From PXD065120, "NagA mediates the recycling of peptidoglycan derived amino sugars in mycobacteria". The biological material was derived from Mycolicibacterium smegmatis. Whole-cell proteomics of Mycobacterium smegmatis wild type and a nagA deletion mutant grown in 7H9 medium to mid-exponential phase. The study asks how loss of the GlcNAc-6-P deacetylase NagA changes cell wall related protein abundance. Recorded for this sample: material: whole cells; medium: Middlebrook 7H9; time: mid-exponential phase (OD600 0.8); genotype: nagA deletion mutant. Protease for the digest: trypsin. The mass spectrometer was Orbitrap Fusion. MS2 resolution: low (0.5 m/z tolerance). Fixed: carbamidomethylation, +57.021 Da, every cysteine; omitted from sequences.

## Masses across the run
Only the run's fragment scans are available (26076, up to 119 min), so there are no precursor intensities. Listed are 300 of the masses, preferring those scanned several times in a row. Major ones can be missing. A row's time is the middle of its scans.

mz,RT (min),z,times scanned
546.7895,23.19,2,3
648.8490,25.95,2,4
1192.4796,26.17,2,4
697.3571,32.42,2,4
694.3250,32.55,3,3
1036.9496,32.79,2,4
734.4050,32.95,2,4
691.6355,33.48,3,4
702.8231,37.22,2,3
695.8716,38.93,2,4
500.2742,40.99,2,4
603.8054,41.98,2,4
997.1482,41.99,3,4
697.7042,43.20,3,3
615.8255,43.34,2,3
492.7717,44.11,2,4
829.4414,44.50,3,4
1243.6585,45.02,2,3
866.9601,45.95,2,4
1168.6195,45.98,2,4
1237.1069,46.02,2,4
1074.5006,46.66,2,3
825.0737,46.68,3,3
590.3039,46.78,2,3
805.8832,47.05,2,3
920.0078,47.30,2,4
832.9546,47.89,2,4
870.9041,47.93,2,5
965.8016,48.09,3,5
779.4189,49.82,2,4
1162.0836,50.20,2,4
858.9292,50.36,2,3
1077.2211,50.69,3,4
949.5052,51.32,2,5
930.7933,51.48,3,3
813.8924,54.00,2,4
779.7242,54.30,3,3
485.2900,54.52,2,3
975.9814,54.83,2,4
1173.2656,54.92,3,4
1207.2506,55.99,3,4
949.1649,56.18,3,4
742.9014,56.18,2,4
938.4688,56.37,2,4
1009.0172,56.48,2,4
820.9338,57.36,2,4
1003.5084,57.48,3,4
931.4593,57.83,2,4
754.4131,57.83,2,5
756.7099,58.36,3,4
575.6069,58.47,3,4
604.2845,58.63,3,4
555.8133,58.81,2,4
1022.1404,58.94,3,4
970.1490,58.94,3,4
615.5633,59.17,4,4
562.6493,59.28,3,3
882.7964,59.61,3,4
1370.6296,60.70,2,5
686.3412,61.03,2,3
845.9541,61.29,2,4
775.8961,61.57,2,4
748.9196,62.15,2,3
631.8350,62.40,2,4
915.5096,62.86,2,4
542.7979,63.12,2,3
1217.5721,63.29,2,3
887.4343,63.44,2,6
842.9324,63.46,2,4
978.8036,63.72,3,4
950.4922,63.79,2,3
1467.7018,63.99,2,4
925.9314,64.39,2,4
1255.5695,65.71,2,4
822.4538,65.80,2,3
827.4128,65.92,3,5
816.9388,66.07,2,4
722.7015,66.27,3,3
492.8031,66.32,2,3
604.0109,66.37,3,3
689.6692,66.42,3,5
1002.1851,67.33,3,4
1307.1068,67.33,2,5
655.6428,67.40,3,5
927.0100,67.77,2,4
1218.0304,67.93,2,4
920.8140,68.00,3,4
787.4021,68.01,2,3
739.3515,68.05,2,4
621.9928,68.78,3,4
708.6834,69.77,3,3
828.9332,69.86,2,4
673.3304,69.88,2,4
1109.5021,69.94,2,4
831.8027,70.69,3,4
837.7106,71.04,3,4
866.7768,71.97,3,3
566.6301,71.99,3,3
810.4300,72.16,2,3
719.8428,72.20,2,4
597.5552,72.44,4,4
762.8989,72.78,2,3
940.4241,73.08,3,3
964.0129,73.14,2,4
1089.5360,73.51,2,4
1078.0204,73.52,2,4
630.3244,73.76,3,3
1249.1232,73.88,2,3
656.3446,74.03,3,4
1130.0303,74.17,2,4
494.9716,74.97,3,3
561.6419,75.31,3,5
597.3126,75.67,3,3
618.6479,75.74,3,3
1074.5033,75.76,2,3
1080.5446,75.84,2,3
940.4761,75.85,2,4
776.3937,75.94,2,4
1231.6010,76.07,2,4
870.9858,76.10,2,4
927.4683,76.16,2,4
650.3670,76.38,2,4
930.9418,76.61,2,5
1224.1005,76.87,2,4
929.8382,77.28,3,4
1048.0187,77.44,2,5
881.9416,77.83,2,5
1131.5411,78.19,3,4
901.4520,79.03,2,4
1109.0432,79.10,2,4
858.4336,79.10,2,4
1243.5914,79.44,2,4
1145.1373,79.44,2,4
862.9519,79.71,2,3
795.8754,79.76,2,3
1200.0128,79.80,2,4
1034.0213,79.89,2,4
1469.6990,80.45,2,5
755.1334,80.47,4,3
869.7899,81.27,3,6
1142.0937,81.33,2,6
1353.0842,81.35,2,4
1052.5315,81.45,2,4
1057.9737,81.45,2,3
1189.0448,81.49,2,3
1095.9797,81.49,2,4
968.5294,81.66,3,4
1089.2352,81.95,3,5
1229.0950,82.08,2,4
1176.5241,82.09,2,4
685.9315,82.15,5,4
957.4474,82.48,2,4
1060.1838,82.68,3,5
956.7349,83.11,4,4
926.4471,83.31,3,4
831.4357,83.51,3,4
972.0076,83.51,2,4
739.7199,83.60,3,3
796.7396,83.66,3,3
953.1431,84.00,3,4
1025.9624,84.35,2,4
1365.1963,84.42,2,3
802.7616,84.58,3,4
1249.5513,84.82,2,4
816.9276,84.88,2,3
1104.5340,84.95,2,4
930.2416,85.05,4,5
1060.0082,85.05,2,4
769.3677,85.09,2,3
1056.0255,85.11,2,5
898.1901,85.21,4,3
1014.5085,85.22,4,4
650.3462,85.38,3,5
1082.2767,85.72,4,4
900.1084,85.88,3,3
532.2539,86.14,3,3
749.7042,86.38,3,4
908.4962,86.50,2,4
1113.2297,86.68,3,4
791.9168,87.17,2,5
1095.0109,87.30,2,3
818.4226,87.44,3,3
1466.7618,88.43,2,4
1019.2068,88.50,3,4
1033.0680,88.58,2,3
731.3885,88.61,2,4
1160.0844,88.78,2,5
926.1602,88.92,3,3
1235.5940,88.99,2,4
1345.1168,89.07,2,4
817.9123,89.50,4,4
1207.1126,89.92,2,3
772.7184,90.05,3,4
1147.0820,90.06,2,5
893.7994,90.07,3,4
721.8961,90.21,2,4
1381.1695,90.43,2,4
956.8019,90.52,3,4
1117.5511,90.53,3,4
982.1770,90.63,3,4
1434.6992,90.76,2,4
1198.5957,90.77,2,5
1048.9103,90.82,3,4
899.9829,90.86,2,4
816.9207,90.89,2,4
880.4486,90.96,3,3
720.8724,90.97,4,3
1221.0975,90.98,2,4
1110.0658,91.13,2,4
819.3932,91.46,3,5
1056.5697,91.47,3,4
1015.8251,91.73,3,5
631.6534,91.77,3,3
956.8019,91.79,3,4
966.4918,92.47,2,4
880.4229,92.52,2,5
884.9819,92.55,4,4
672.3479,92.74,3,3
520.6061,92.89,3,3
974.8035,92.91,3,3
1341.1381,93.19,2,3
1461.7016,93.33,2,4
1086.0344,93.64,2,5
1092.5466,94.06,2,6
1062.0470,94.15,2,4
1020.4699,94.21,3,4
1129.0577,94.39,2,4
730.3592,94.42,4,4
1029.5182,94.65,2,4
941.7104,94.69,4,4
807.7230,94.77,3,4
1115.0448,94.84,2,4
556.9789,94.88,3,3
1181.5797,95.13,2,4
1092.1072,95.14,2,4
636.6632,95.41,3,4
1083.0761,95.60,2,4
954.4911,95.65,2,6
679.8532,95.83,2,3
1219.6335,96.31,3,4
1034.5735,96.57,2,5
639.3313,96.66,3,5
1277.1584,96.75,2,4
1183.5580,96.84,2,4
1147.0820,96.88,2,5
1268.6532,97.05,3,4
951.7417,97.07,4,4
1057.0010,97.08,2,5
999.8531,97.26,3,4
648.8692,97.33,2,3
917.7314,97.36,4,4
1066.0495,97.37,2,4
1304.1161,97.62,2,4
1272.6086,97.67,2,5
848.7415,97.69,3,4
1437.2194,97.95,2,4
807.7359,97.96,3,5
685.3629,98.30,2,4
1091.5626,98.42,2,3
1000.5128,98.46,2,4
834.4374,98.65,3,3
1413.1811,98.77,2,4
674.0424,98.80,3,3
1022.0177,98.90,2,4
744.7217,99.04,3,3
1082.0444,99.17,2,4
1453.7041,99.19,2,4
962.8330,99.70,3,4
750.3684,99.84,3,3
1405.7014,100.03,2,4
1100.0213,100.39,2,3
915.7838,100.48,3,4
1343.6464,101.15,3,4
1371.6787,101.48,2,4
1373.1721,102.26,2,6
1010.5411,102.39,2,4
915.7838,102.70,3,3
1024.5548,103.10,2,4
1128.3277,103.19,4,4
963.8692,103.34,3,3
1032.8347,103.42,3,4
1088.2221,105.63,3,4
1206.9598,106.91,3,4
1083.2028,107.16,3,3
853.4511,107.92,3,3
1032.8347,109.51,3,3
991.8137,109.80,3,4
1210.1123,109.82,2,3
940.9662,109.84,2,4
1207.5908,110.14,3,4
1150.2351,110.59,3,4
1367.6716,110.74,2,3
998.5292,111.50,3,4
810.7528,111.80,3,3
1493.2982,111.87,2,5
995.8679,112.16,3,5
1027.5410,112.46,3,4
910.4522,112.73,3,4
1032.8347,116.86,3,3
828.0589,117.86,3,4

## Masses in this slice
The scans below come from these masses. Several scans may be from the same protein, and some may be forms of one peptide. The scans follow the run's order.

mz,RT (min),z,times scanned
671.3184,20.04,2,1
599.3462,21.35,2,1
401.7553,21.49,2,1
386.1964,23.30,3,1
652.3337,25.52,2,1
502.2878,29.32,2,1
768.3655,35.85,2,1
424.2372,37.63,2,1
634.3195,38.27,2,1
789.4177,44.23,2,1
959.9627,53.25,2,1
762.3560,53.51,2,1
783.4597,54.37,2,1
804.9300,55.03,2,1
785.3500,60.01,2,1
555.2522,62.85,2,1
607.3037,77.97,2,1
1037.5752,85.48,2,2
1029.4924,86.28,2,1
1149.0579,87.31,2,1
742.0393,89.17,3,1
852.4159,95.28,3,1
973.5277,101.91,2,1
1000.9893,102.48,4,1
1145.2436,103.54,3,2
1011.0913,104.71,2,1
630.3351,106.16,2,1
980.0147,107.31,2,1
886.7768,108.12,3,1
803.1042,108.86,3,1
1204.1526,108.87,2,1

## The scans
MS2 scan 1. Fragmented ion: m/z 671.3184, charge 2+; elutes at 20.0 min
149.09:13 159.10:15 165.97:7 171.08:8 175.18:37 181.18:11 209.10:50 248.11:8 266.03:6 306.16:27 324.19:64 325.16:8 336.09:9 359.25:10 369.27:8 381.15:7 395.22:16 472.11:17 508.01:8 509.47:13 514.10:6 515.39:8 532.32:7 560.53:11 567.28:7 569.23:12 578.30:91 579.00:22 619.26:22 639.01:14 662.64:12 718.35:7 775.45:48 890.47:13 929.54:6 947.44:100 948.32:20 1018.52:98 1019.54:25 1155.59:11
Putative peptide: SVHAGDGVSYGHR
Probability correct: 99%
Source protein: Alanine racemase (alr, A0QSR6)
Annotated peaks:
- a2, 159.10
- y1, 175.18
- b3-H2O, 306.16
- b3, 324.19
- y3, 369.27
- b4, 395.22
- y4-NH3, 515.39
- y4, 532.32
- b6, 567.28
- y11^2, 578.30
- y5, 619.26
- parent-H2O^2, 662.64
- y6, 718.35
- y7, 775.45
- y8, 890.47
- y9-H2O, 929.54
- y9, 947.44
- y9 M+1, 948.32
- y10, 1018.52
- y10 M+1, 1019.54
- y11, 1155.59

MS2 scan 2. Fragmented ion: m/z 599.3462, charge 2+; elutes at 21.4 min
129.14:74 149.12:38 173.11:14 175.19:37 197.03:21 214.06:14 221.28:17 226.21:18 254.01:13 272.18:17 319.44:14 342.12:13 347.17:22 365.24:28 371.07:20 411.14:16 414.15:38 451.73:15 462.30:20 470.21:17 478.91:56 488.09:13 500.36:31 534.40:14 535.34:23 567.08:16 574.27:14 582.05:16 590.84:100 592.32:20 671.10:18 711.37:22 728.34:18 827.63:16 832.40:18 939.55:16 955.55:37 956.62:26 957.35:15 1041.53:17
Putative peptide: KIEVHYRPR
Probability correct: 99%
Source protein: Aldehyde dehydrogenase (MSMEG_0889, A0QQV4)
Annotated peaks:
- y1, 175.19
- a2, 214.06
- y2-H2O, 254.01
- y2, 272.18
- b3, 371.07
- y3-NH3, 411.14
- y6^2, 414.15
- b4, 470.21
- y7^2, 478.91
- y8^2, 535.34
- y4-NH3, 574.27
- y5-NH3, 711.37
- y5, 728.34
- y6, 827.63

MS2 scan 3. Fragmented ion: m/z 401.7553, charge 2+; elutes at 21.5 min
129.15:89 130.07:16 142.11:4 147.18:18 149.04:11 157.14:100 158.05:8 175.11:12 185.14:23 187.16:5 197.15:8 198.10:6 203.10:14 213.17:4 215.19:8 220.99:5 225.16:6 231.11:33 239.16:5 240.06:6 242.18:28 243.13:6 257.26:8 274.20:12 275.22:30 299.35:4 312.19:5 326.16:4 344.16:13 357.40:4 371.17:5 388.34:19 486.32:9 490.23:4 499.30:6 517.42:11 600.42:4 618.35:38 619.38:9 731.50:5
Putative peptide: ALTELKK
Probability correct: 99%
Source protein: 3-keto-5-aminohexanoate cleavage enzyme (MSMEG_6373, A0R5Z8)
Annotated peaks:
- y1-H2O, 129.15
- y1, 147.18
- a2, 157.14
- b2, 185.14
- y2-H2O, 257.26
- y2, 275.22
- y3, 388.34
- y4-H2O, 499.30
- y4, 517.42
- y5-H2O, 600.42
- y5, 618.35
- y5 M+1, 619.38
- y6, 731.50

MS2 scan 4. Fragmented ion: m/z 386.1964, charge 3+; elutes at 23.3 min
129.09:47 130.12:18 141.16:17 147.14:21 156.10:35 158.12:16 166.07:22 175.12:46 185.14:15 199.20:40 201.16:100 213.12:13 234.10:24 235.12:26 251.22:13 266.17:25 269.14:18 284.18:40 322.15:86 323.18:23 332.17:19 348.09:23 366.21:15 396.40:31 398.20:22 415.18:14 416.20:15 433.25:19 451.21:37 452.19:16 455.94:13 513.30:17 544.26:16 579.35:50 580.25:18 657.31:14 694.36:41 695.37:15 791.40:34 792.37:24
Putative peptide: DIHPDKEFR
Probability correct: 99%
Source protein: Metallo-beta-lactamase family protein (MSMEG_4342, A0R0C8)
Annotated peaks:
- y1-NH3, 158.12
- y1, 175.12
- a2, 201.16
- y2, 322.15
- b3, 366.21
- y6^2, 396.40
- y3-H2O, 433.25
- y3, 451.21
- y4, 579.35
- y4 M+1, 580.25
- y5, 694.36
- y5 M+1, 695.37
- y6, 791.40

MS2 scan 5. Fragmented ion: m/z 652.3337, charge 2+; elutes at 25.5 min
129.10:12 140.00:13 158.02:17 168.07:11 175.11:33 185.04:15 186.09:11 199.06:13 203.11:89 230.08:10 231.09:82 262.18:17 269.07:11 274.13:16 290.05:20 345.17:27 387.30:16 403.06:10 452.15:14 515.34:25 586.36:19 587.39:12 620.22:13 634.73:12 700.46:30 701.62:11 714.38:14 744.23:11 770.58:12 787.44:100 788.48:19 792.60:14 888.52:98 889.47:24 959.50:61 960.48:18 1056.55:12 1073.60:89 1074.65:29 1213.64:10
Putative peptide: TENATSNAQLVR
Probability correct: 99%
Source protein: 3-keto-5-aminohexanoate cleavage enzyme (MSMEG_6373, A0R5Z8)
Annotated peaks:
- y1-NH3, 158.02
- y1, 175.11
- a2, 203.11
- b2, 231.09
- y2, 274.13
- b3, 345.17
- y3, 387.30
- y4, 515.34
- y5, 586.36
- y6, 700.46
- y6 M+1, 701.62
- y7, 787.44
- y7 M+1, 788.48
- y8, 888.52
- y8 M+1, 889.47
- y9, 959.50
- y9 M+1, 960.48
- y10-NH3, 1056.55
- y10, 1073.60
- y10 M+1, 1074.65

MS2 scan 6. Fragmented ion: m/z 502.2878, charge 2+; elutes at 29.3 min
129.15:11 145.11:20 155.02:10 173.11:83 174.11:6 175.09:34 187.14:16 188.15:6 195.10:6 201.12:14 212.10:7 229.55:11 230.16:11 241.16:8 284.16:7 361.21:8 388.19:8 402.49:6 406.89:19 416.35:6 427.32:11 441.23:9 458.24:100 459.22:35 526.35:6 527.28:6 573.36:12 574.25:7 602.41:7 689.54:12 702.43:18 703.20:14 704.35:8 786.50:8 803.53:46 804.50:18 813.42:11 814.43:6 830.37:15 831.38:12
Putative peptide: TVNSWLKR
Probability correct: 99%
Source protein: Uncharacterized protein (MSMEI_3434, I7G314)
Annotated peaks:
- a2, 173.11
- y1, 175.09
- b2, 201.12
- y3, 416.35
- y4, 602.41
- y5, 689.54
- y6-NH3, 786.50
- y6, 803.53
- y6 M+1, 804.50

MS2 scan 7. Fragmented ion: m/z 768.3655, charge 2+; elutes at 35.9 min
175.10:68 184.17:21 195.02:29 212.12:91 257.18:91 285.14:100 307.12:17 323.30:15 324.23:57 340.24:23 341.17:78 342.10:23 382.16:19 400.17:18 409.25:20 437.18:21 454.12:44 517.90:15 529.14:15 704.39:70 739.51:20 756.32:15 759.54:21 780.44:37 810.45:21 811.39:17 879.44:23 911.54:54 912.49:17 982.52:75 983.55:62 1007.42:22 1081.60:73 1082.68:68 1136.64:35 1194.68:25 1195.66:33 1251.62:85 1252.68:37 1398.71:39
Putative peptide: HFDEQVTQYAAAR
Probability correct: 99%
Source protein: Amidohydrolase family protein (MSMEG_0445, A0QPM0)
Annotated peaks:
- y1, 175.10
- a2, 257.18
- b2, 285.14
- y6^2, 340.24
- b3-H2O, 382.16
- b3, 400.17
- b4, 529.14
- b6, 756.32
- parent-H2O^2, 759.54
- y7, 780.44
- y8, 879.44
- y9, 1007.42
- y10, 1136.64
- y11, 1251.62
- y11 M+1, 1252.68
- y12, 1398.71

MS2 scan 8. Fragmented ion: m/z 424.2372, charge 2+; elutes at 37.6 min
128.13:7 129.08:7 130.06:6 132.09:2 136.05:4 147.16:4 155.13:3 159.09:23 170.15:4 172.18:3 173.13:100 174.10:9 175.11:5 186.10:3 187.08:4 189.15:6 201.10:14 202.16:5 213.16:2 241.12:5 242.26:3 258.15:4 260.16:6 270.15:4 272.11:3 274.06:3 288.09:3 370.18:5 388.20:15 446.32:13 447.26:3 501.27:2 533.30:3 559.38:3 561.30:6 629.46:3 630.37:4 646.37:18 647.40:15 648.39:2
Compared with scan 6, this peptide measures about 156.10 Da lighter. The peaks in common include that scan's b2. Shifted by that mass: that scan's y3 to 260.16 (y2 here), y4 to 446.32 (y3 here), y5 to 533.30 (y4 here), y6 to 647.40 (y5 here).
Putative peptide: TVNSWLK
Probability correct: 99%
Source protein: Uncharacterized protein (MSMEI_3434, I7G314)
Annotated peaks:
- y1, 147.16
- immonium W, 159.09
- a2, 173.13
- b2, 201.10
- y2, 260.16
- y3, 446.32
- y3 M+1, 447.26
- y4, 533.30
- y5-H2O, 629.46
- y5-NH3, 630.37
- y5, 647.40
- y5 M+1, 648.39

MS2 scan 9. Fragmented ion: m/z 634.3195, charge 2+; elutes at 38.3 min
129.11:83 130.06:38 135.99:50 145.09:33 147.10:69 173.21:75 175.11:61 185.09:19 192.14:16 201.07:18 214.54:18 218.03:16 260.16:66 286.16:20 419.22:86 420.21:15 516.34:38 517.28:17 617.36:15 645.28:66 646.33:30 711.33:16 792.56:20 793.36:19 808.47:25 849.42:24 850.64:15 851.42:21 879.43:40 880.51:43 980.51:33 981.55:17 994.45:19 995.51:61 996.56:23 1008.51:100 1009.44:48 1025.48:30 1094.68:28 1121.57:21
Putative peptide: RFDPEYAELK
Probability correct: 99%
Source protein: Inositol 2-dehydrogenase (iolG, A0R191)
Annotated peaks:
- a1, 129.11
- immonium Y, 135.99
- y1, 147.10
- y2, 260.16
- b2-H2O, 286.16
- b3, 419.22
- b3 M+1, 420.21
- b4, 516.34
- b4 M+1, 517.28
- a5, 617.36
- b5, 645.28
- b5 M+1, 646.33
- b6, 808.47
- y7, 849.42
- a7, 851.42
- b7, 879.43
- b8, 1008.51
- b8 M+1, 1009.44
- b9, 1121.57

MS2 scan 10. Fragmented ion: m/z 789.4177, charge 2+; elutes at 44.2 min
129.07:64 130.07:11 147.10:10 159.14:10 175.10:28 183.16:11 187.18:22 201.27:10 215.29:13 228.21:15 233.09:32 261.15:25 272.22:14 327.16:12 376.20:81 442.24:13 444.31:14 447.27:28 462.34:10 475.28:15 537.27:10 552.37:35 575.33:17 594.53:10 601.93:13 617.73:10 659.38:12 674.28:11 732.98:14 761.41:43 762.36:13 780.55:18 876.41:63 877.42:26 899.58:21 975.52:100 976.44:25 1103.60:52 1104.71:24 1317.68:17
Putative peptide: IFDVKVDSVNTANR
Probability correct: 99%
Source protein: Large ribosomal subunit protein uL23 (rplW, A0QSD3)
Annotated peaks:
- y1, 175.10
- a2, 233.09
- b2, 261.15
- y2-NH3, 272.22
- b3, 376.20
- a4, 447.27
- b4, 475.28
- y10^2, 552.37
- y5, 575.33
- y11^2, 601.93
- y12^2, 659.38
- y6, 674.28
- y13^2, 732.98
- y7, 761.41
- y7 M+1, 762.36
- parent-H2O^2, 780.55
- y8, 876.41
- y8 M+1, 877.42
- y9, 975.52
- y9 M+1, 976.44
- y10, 1103.60
- y10 M+1, 1104.71
- y12, 1317.68

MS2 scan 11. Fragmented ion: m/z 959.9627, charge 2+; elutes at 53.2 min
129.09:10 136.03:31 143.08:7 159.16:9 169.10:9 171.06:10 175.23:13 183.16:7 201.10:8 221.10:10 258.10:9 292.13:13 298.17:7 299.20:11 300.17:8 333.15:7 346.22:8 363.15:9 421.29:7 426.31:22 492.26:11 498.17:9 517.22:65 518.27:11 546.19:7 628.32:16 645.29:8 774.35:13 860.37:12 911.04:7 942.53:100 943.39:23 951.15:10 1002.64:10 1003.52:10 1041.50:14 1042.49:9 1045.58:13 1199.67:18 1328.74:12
Putative peptide: VAYGAEEGTVPAEQPSWK
Probability correct: 99%
Source protein: Probable enoyl-CoA hydratase EchA17 (MSMEI_5063, I7G713)
Annotated peaks:
- y1-H2O, 129.09
- immonium Y, 136.03
- a2, 143.08
- immonium W, 159.16
- b2, 171.06
- y2, 333.15
- a4, 363.15
- y4, 517.22
- y4 M+1, 518.27
- y5-NH3, 628.32
- y5, 645.29
- y6, 774.35
- b9-H2O, 860.37
- y8, 942.53
- y8 M+1, 943.39
- parent-H2O^2, 951.15
- y9, 1041.50
- y9 M+1, 1042.49
- y11, 1199.67
- y12, 1328.74

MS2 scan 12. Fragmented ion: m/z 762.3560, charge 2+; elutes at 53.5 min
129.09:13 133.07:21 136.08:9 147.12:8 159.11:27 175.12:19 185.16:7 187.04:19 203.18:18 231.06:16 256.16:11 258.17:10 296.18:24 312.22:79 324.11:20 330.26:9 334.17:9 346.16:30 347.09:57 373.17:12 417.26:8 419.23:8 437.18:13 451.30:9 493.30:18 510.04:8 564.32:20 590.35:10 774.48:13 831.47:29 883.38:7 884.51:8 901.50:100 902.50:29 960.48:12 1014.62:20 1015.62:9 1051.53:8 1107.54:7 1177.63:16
Putative peptide: TEDAM[+15.9949]EGPLAFAQK
Probability correct: 99%
Source protein: Probable enoyl-CoA hydratase EchA17 (MSMEI_5063, I7G713)
Annotated peaks:
- y1-H2O, 129.09
- y1, 147.12
- a2, 203.18
- b2, 231.06
- y2-NH3, 258.17
- b3 or y3, 346.16
- b4, 417.26
- y4, 493.30
- y5, 564.32
- y7, 774.48
- y8, 831.47
- y9, 960.48
- y10, 1107.54

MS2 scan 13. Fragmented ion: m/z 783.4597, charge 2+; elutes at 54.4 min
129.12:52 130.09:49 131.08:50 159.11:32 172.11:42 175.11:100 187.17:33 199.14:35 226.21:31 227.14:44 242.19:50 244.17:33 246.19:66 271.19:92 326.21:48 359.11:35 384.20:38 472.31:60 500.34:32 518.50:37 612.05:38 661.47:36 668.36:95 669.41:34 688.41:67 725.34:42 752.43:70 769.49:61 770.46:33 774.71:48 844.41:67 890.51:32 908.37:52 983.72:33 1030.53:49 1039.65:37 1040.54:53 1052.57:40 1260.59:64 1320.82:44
Putative peptide: GNVLLITINRPEAR
Probability correct: 90%
Source protein: Probable enoyl-CoA hydratase EchA17 (MSMEI_5063, I7G713)
Annotated peaks:
- b2, 172.11
- y1, 175.11
- y2, 246.19
- b3, 271.19
- b4, 384.20
- y4, 472.31
- parent-H2O^2, 774.71
- b12, 1320.82

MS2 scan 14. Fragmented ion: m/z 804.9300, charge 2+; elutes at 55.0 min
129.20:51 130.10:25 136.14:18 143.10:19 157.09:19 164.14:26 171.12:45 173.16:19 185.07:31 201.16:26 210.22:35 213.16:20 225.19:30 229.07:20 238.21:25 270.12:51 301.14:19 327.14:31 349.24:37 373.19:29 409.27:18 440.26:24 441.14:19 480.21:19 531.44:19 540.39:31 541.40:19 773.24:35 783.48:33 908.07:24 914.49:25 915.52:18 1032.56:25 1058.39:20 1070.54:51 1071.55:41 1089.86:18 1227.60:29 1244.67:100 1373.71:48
Putative peptide: VAVLGVGVMGADHVER
Probability correct: 90%
Source protein: Inositol 2-dehydrogenase (iolG, A0R191)
Annotated peaks:
- a2, 143.10
- y1-H2O, 157.09
- b2, 171.12
- b3, 270.12
- b5, 440.26
- y4, 540.39
- y7, 783.48
- y8, 914.49
- y8 M+1, 915.52
- y10, 1070.54
- y10 M+1, 1071.55

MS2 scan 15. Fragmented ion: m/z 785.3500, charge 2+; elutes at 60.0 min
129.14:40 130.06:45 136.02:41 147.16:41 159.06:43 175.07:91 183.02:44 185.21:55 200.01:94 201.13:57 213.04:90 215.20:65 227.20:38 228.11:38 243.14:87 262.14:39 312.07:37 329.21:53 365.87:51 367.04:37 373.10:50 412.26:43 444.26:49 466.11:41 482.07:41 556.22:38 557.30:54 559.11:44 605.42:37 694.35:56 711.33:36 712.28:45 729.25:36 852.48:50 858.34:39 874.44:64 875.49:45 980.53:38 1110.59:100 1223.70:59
Putative peptide: DPDGNNVEAVFHGAQ
Probability correct: 90%
Source protein: Glyoxalase family protein (MSMEG_0884, A0QQU9)
Annotated peaks:
- y1-H2O, 129.14
- y1, 147.16
- a2, 185.21
- y2-H2O, 200.01
- b2, 213.04
- y4, 412.26
- b5-NH3, 482.07
- y5, 559.11
- b7, 712.28
- y7, 729.25
- y8, 858.34

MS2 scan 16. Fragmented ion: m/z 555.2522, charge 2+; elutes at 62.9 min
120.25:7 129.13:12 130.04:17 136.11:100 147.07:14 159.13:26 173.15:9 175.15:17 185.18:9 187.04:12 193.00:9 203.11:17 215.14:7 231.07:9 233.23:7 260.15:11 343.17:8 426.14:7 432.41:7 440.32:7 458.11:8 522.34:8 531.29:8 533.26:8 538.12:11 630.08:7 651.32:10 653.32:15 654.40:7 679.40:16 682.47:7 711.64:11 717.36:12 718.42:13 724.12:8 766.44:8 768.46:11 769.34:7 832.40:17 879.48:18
Putative peptide: GGYDYFM[+15.9949]LK
Probability correct: 99%
Source protein: Glutamine--fructose-6-phosphate aminotransferase [isomerizing] (glmS, O68956)
Annotated peaks:
- immonium F, 120.25
- y1-H2O, 129.13
- y1-NH3, 130.04
- immonium Y, 136.11
- y1, 147.07
- y2 or b3-H2O, 260.15
- b5-H2O, 538.12
- y5, 717.36
- y6, 832.40

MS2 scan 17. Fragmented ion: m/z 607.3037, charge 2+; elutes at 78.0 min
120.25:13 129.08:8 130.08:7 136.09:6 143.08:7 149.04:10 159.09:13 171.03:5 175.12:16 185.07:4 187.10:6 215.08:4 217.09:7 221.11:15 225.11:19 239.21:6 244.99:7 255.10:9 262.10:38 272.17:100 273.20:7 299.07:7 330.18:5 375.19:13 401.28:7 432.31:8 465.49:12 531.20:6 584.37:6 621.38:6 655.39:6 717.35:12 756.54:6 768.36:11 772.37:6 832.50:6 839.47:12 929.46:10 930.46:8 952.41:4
Putative peptide: FNLAFYADPR
Probability correct: 99%
Source protein: Amidohydrolase family protein (MSMEG_0445, A0QPM0)
Annotated peaks:
- immonium Y, 136.09
- y1, 175.12
- b2-NH3, 244.99
- y2-NH3, 255.10
- b2, 262.10
- y2, 272.17
- b3, 375.19
- y5, 621.38
- y6, 768.36
- y7, 839.47
- y8, 952.41

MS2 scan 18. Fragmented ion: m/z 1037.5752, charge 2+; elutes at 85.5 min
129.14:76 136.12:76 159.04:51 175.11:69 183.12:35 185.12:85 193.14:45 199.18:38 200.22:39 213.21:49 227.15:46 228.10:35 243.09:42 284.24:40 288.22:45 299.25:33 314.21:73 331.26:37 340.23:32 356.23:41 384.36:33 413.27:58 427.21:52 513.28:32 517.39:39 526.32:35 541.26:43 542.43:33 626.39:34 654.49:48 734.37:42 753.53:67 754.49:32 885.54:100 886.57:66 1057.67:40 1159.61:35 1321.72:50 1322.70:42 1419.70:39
Putative peptide: KVALELVYTGDPISAADALK
Probability correct: 90%
Source protein: Probable enoyl-CoA hydratase EchA17 (MSMEI_5063, I7G713)
Annotated peaks:
- y1-H2O, 129.14
- immonium Y, 136.12
- a2, 200.22
- b3, 299.25
- y3, 331.26
- a4, 384.36
- y5, 517.39
- b5, 541.26
- b6, 654.49
- b7, 753.53
- b7 M+1, 754.49
- y9, 885.54
- y9 M+1, 886.57
- y11, 1057.67
- y13, 1321.72
- y13 M+1, 1322.70

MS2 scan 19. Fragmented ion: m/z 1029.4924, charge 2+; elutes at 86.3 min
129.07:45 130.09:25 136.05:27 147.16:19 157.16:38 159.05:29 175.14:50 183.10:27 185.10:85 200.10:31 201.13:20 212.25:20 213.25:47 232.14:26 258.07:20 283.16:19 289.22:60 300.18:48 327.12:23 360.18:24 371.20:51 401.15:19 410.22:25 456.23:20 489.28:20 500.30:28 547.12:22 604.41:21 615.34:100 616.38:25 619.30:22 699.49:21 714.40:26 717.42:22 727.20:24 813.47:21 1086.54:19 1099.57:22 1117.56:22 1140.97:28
Putative peptide: AIADLPFDEDASVVPNDGGR
Probability correct: 90%
Source protein: ferredoxin--NADP(+) reductase (fprB, I7GEM3)
Annotated peaks:
- a2, 157.16
- y1, 175.14
- b2, 185.10
- y2, 232.14
- y3, 289.22
- b4, 371.20
- a5, 456.23
- y5-H2O, 500.30
- y6, 615.34
- y6 M+1, 616.38
- y7, 714.40
- y8, 813.47
- y11, 1086.54

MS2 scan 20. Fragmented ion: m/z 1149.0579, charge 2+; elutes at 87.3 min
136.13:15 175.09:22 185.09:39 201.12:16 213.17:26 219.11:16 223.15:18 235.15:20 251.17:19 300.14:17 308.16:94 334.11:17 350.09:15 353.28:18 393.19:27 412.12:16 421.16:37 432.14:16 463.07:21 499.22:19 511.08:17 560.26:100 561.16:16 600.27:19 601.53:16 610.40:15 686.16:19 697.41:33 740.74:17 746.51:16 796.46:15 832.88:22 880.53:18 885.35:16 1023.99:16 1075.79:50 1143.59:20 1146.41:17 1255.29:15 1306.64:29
Putative peptide: SYGLIEDNVYTFVVHPDSNK
Probability correct: 99%
Source protein: Large ribosomal subunit protein uL23 (rplW, A0QSD3)
Annotated peaks:
- immonium Y, 136.13
- a2, 223.15
- b2, 251.17
- b3, 308.16
- a4, 393.19
- b4, 421.16
- y4, 463.07
- y5, 560.26
- y5 M+1, 561.16
- y6, 697.41
- y7, 796.46
- y18^2, 1023.99
- y10, 1143.59
- y11, 1306.64

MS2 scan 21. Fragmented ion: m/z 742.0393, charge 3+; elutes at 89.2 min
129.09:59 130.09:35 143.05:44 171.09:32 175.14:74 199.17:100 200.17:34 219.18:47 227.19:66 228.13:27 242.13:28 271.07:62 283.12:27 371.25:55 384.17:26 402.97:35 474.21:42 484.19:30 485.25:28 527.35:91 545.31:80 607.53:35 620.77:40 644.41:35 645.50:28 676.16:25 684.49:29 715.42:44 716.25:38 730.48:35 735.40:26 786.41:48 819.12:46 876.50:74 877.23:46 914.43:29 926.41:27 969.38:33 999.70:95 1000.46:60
Putative peptide: LGFGTMRFTGRGIWGEPADR
Probability correct: 45%
Annotated peaks:
- a2, 143.05
- b2, 171.09
- y1, 175.14
- y11^2, 607.53
- y6, 644.41
- b19^3, 684.49
- a7, 735.40
- y8-NH3, 926.41

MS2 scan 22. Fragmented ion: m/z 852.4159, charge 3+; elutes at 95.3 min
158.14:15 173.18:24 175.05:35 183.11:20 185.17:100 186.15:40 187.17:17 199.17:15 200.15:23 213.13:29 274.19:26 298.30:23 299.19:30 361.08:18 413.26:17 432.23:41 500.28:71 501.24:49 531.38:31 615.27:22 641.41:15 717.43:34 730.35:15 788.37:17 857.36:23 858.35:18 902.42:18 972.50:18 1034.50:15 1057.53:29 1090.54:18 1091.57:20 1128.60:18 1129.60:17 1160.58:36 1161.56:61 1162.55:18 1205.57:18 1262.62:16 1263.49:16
Putative peptide: NAINSSVSQAVGDALAEAQNDPEVR
Probability correct: 90%
Source protein: Probable enoyl-CoA hydratase EchA17 (MSMEI_5063, I7G713)
Annotated peaks:
- a2 or y1-NH3, 158.14
- y1, 175.05
- y2, 274.19
- b3, 299.19
- b4, 413.26
- y4 or b5, 500.28
- y5, 615.27
- y7, 857.36
- b10, 972.50
- y9, 1057.53
- b12 or y10, 1128.60

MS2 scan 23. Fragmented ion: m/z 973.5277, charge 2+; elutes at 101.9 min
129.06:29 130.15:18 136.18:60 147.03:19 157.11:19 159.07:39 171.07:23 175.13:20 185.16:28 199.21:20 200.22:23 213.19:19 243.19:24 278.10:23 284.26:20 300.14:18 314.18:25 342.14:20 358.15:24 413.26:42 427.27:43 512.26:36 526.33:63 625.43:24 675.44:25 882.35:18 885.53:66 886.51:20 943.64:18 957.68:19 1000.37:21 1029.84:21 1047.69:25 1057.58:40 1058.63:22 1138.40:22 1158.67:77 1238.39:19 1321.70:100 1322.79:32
Against scan 18, this peptide measures about 128.09 Da lighter. The peaks in common include scan 18's y9, y11 and y13. Shifted by that mass: that scan's b3 to 171.07 (b2 here), b5 to 413.26 (b4 here), b6 to 526.33 (b5 here), b7 to 625.43 (b6 here).
Putative peptide: VALELVYTGDPISAADALK
Probability correct: 99%
Source protein: Probable enoyl-CoA hydratase EchA17 (MSMEI_5063, I7G713)
Annotated peaks:
- y1-H2O, 129.06
- immonium Y, 136.18
- y1, 147.03
- b2, 171.07
- y2-NH3, 243.19
- b3, 284.26
- y3-NH3, 314.18
- b4, 413.26
- b5, 526.33
- b6, 625.43
- y7, 675.44
- y9, 885.53
- y9 M+1, 886.51
- y11, 1057.58
- y11 M+1, 1058.63
- y12, 1158.67
- y13, 1321.70
- y13 M+1, 1322.79

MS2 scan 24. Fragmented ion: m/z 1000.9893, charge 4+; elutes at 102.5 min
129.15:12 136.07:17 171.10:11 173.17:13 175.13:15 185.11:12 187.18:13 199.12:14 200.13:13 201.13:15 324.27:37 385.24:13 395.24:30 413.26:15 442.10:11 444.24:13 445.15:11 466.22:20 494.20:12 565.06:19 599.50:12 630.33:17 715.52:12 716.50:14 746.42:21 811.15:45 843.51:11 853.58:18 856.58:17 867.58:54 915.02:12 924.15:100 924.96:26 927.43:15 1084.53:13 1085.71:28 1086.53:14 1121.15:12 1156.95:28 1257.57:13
Putative peptide: RTADGEPEGGWTPHEILPPEAALASYTGAVAYQAFAEK
Probability correct: 90%
Source protein: Amidohydrolase family protein (MSMEG_0445, A0QPM0)
Annotated peaks:
- a1 or y1-H2O, 129.15
- immonium Y, 136.07
- b4, 444.24
- y4, 494.20
- b6, 630.33
- b14^2, 746.42
- b15^2, 811.15
- y7 or b8, 856.58
- b16^2, 867.58
- b17^2, 924.15
- y8, 927.43
- b20^2, 1085.71
- b21^2, 1121.15
- b22^2, 1156.95
- b12, 1257.57

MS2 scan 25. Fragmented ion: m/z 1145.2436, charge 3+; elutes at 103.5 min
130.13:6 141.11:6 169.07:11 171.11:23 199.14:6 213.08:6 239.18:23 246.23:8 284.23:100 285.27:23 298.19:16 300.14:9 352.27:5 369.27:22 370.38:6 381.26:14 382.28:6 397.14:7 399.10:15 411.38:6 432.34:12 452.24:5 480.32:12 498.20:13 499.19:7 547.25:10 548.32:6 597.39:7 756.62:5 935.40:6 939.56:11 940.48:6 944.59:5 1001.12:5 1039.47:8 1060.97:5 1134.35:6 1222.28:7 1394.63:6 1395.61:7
Putative peptide: LGLLPAETVVYTGHGDTTTIGGELVNYDDWVK
Probability correct: 90%
Source protein: Metallo-beta-lactamase family protein (MSMEG_4342, A0R0C8)
Annotated peaks:
- y1-NH3, 130.13
- b2, 171.11
- b4^2, 199.14
- y2, 246.23
- b3, 284.23
- a4, 369.27
- y3, 432.34
- y4, 547.25
- y7, 939.56
- y7 M+1, 940.48
- y19^2, 1060.97
- y12, 1394.63

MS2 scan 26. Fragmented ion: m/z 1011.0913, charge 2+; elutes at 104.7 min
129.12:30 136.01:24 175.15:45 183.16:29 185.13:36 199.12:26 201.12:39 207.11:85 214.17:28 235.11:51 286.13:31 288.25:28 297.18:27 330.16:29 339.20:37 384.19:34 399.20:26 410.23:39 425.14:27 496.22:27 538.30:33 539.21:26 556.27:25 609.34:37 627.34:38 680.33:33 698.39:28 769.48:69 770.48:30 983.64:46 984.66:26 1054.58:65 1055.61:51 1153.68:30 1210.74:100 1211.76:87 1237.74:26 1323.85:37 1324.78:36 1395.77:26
Putative peptide: TALAAGAAALGVATIPEALALR
Probability correct: 99%
Source protein: Alanine racemase (alr, A0QSR6)
Annotated peaks:
- y1, 175.15
- b3, 286.13
- y2, 288.25
- b4-H2O, 339.20
- b5-H2O, 410.23
- b7-H2O, 538.30
- b7, 556.27
- b8-H2O, 609.34
- b8, 627.34
- b9-H2O, 680.33
- b9, 698.39
- y7, 769.48
- y7 M+1, 770.48
- y9, 983.64
- y9 M+1, 984.66
- y10, 1054.58
- y10 M+1, 1055.61
- y11, 1153.68
- y12, 1210.74
- y12 M+1, 1211.76
- y13, 1323.85
- y13 M+1, 1324.78

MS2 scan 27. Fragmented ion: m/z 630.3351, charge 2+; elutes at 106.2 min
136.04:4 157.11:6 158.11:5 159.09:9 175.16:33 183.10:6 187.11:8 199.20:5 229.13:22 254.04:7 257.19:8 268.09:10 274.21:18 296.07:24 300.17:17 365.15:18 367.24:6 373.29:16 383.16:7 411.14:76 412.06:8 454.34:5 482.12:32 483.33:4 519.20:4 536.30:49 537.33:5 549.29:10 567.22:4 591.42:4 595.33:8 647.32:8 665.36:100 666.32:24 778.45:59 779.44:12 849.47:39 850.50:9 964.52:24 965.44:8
Putative peptide: [-17.0265]-QALDAIEYVVR
Probability correct: 99%
Source protein: Amidohydrolase family protein (MSMEG_0445, A0QPM0)
Annotated peaks:
- immonium Y, 136.04
- y1-H2O, 157.11
- y1, 175.16
- b2, 183.10
- y2-NH3, 257.19
- a3, 268.09
- y2, 274.21
- b3, 296.07
- y3, 373.29
- a4, 383.16
- b4, 411.14
- b4 M+1, 412.06
- b5, 482.12
- y4-NH3, 519.20
- y4, 536.30
- y4 M+1, 537.33
- a6, 567.22
- b6, 595.33
- y5-H2O, 647.32
- y5, 665.36
- y5 M+1, 666.32
- y6, 778.45
- y6 M+1, 779.44
- y7, 849.47
- y7 M+1, 850.50
- y8, 964.52
- y8 M+1, 965.44

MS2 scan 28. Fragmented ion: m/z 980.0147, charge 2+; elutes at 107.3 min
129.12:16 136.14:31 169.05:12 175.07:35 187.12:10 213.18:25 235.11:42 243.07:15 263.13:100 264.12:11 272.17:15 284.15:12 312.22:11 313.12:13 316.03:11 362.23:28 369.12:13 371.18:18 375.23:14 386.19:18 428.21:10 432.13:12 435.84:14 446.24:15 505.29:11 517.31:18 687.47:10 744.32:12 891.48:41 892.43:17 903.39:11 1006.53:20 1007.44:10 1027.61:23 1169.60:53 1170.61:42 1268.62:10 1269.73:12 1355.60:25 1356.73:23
Putative peptide: VYVLESVYDQFVAATVR
Probability correct: 99%
Source protein: Aldehyde dehydrogenase (MSMEG_0889, A0QQV4)
Annotated peaks:
- immonium Y, 136.14
- y1, 175.07
- a2, 235.11
- b2, 263.13
- b3, 362.23
- y3, 375.23
- y4-H2O, 428.21
- y4, 446.24
- y5, 517.31
- y8, 891.48
- y8 M+1, 892.43
- y9, 1006.53
- y9 M+1, 1007.44
- y10, 1169.60
- y10 M+1, 1170.61
- y11, 1268.62
- y12, 1355.60
- y12 M+1, 1356.73

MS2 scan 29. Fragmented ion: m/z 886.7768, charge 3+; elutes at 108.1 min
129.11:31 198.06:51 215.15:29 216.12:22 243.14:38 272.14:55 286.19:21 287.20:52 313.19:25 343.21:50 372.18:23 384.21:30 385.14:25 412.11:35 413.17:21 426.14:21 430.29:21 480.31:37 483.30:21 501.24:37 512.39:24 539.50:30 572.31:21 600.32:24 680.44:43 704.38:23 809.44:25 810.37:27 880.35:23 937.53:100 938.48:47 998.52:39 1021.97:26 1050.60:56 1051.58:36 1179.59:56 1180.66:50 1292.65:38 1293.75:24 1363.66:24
Putative peptide: ASGVDAVQAFYDAALELGAESLHAPR
Probability correct: 99%
Source protein: Glyoxalase family protein (MSMEG_0884, A0QQU9)
Annotated peaks:
- b3-H2O, 198.06
- y2, 272.14
- a4, 287.20
- y3, 343.21
- b5, 430.29
- y4, 480.31
- b6-H2O, 483.30
- b6, 501.24
- a7, 572.31
- b7, 600.32
- y6, 680.44
- y7, 809.44
- y8, 880.35
- y9, 937.53
- y9 M+1, 938.48
- y10, 1050.60
- y10 M+1, 1051.58
- y11, 1179.59
- y11 M+1, 1180.66
- y12, 1292.65
- y12 M+1, 1293.75
- y13, 1363.66

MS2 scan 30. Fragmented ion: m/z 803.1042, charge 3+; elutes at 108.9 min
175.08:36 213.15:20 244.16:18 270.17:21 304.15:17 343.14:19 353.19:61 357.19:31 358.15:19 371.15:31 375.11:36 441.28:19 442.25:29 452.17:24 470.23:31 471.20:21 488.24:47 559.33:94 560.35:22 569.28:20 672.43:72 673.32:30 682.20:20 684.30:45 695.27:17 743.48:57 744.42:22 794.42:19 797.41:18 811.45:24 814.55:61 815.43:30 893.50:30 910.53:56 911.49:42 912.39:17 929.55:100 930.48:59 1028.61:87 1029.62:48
Putative peptide: WGLINQVVPDGTVVDAALALAER
Probability correct: 99%
Source protein: Probable enoyl-CoA hydratase EchA17 (MSMEI_5063, I7G713)
Annotated peaks:
- y1, 175.08
- b2, 244.16
- y2, 304.15
- b3, 357.19
- y3, 375.11
- a4, 442.25
- b4, 470.23
- y4, 488.24
- y5, 559.33
- y5 M+1, 560.35
- y6, 672.43
- y6 M+1, 673.32
- b6-NH3, 695.27
- y7, 743.48
- y7 M+1, 744.42
- b7-NH3, 794.42
- b7, 811.45
- y8, 814.55
- y8 M+1, 815.43
- b8-NH3, 893.50
- b8, 910.53
- y9, 929.55
- y9 M+1, 930.48
- y10, 1028.61
- y10 M+1, 1029.62

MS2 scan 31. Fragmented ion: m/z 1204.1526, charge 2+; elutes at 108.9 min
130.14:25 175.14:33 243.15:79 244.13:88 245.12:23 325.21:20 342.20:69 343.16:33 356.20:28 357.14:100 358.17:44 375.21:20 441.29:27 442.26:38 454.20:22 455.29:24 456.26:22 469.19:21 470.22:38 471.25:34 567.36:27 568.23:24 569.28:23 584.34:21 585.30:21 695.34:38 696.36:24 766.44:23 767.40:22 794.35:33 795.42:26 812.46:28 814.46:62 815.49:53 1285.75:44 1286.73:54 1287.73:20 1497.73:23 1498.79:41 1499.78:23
The same neutral mass as scan 30, in a different charge state and at about the same time. The peaks in common include scan 30's b2, b3, b4, y1, y3 and y8.
Putative peptide: WGLINQVVPDGTVVDAALALAER
Probability correct: 90%
Source protein: Probable enoyl-CoA hydratase EchA17 (MSMEI_5063, I7G713)
Annotated peaks:
- y1, 175.14
- b2, 244.13
- b3, 357.14
- y3, 375.21
- a4, 442.26
- b4, 470.22
- b5-NH3, 567.36
- b5, 584.34
- b6-NH3, 695.34
- b7-NH3, 794.35
- y8, 814.46
- y13, 1285.75
- y15, 1497.73

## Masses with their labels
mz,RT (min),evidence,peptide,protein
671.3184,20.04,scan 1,SVHAGDGVSYGHR,alr
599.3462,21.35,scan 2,KIEVHYRPR,Aldehyde dehydrogenase (A0QQV4)
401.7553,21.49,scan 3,ALTELKK,3-keto-5-aminohexanoate cleavage enzyme (A0R5Z8)
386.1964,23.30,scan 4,DIHPDKEFR,Metallo-beta-lactamase family protein (A0R0C8)
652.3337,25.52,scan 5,TENATSNAQLVR,3-keto-5-aminohexanoate cleavage enzyme (A0R5Z8)
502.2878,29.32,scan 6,TVNSWLKR,Uncharacterized protein (I7G314)
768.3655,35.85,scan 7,HFDEQVTQYAAAR,Amidohydrolase family protein (A0QPM0)
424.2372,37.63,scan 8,TVNSWLK,Uncharacterized protein (I7G314)
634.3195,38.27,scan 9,RFDPEYAELK,iolG
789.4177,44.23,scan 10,IFDVKVDSVNTANR,rplW
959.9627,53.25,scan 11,VAYGAEEGTVPAEQPSWK,Probable enoyl-CoA hydratase EchA17 (I7G713)
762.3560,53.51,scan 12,TEDAM[+15.9949]EGPLAFAQK,Probable enoyl-CoA hydratase EchA17 (I7G713)
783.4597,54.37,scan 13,GNVLLITINRPEAR,Probable enoyl-CoA hydratase EchA17 (I7G713)
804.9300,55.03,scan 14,VAVLGVGVMGADHVER,iolG
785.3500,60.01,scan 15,DPDGNNVEAVFHGAQ,Glyoxalase family protein (A0QQU9)
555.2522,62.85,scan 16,GGYDYFM[+15.9949]LK,glmS
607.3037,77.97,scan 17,FNLAFYADPR,Amidohydrolase family protein (A0QPM0)
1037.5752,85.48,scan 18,KVALELVYTGDPISAADALK,Probable enoyl-CoA hydratase EchA17 (I7G713)
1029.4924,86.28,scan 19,AIADLPFDEDASVVPNDGGR,fprB
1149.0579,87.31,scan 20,SYGLIEDNVYTFVVHPDSNK,rplW
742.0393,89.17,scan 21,LGFGTMRFTGRGIWGEPADR (only a guess),-
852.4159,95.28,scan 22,NAINSSVSQAVGDALAEAQNDPEVR,Probable enoyl-CoA hydratase EchA17 (I7G713)
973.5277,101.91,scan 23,VALELVYTGDPISAADALK,Probable enoyl-CoA hydratase EchA17 (I7G713)
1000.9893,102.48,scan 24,RTADGEPEGGWTPHEILPPEAALASYTGAVAYQAFAEK,Amidohydrolase family protein (A0QPM0)
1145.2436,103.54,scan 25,LGLLPAETVVYTGHGDTTTIGGELVNYDDWVK,Metallo-beta-lactamase family protein (A0R0C8)
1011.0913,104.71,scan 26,TALAAGAAALGVATIPEALALR,alr
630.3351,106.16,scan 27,[-17.0265]-QALDAIEYVVR,Amidohydrolase family protein (A0QPM0)
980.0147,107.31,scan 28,VYVLESVYDQFVAATVR,Aldehyde dehydrogenase (A0QQV4)
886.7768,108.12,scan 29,ASGVDAVQAFYDAALELGAESLHAPR,Glyoxalase family protein (A0QQU9)
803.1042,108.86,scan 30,WGLINQVVPDGTVVDAALALAER,Probable enoyl-CoA hydratase EchA17 (I7G713)
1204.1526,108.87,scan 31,WGLINQVVPDGTVVDAALALAER,Probable enoyl-CoA hydratase EchA17 (I7G713)

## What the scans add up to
- Scans 1 and 26: 2 peptides of Alanine racemase (alr, A0QSR6). These scans cover residues 60-81 and 266-278 of its 389 residues.
- Scans 2 and 28: 2 peptides of Aldehyde dehydrogenase (MSMEG_0889, A0QQV4). These scans cover residues 132-140 and 284-300 of its 509 residues.
- Scans 3 and 5: 2 peptides of 3-keto-5-aminohexanoate cleavage enzyme (MSMEG_6373, A0R5Z8). These scans cover residues 72-78 and 268-279 of its 312 residues.
- Scans 4 and 25: 2 peptides of Metallo-beta-lactamase family protein (MSMEG_4342, A0R0C8). These scans cover residues 98-106 and 176-207 of its 210 residues.
- Scans 6 and 8: 2 peptides of Uncharacterized protein (MSMEI_3434, I7G314). These scans cover residues 68-75 of its 75 residues.
- Scans 7, 17, 24 and 27: 4 peptides of Amidohydrolase family protein (MSMEG_0445, A0QPM0). These scans cover residues 252-274, 352-362 and 460-497 of its 545 residues.
- Scans 9 and 14: 2 peptides of Inositol 2-dehydrogenase (iolG, A0R191). These scans cover residues 6-21 and 128-137 of its 345 residues.
- Scans 10 and 20: 2 peptides of Large ribosomal subunit protein uL23 (rplW, A0QSD3). These scans cover residues 20-39 and 49-62 of its 100 residues.
- Scans 11, 12, 13, 18, 22, 23, 30 and 31: 7 peptides of Probable enoyl-CoA hydratase EchA17 (MSMEI_5063, I7G713). These scans cover residues 29-67, 172-214, 229-246 and 258-271 of its 279 residues.
- Scans 15 and 29: 2 peptides of Glyoxalase family protein (MSMEG_0884, A0QQU9). These scans cover residues 71-96 and 112-126 of its 126 residues.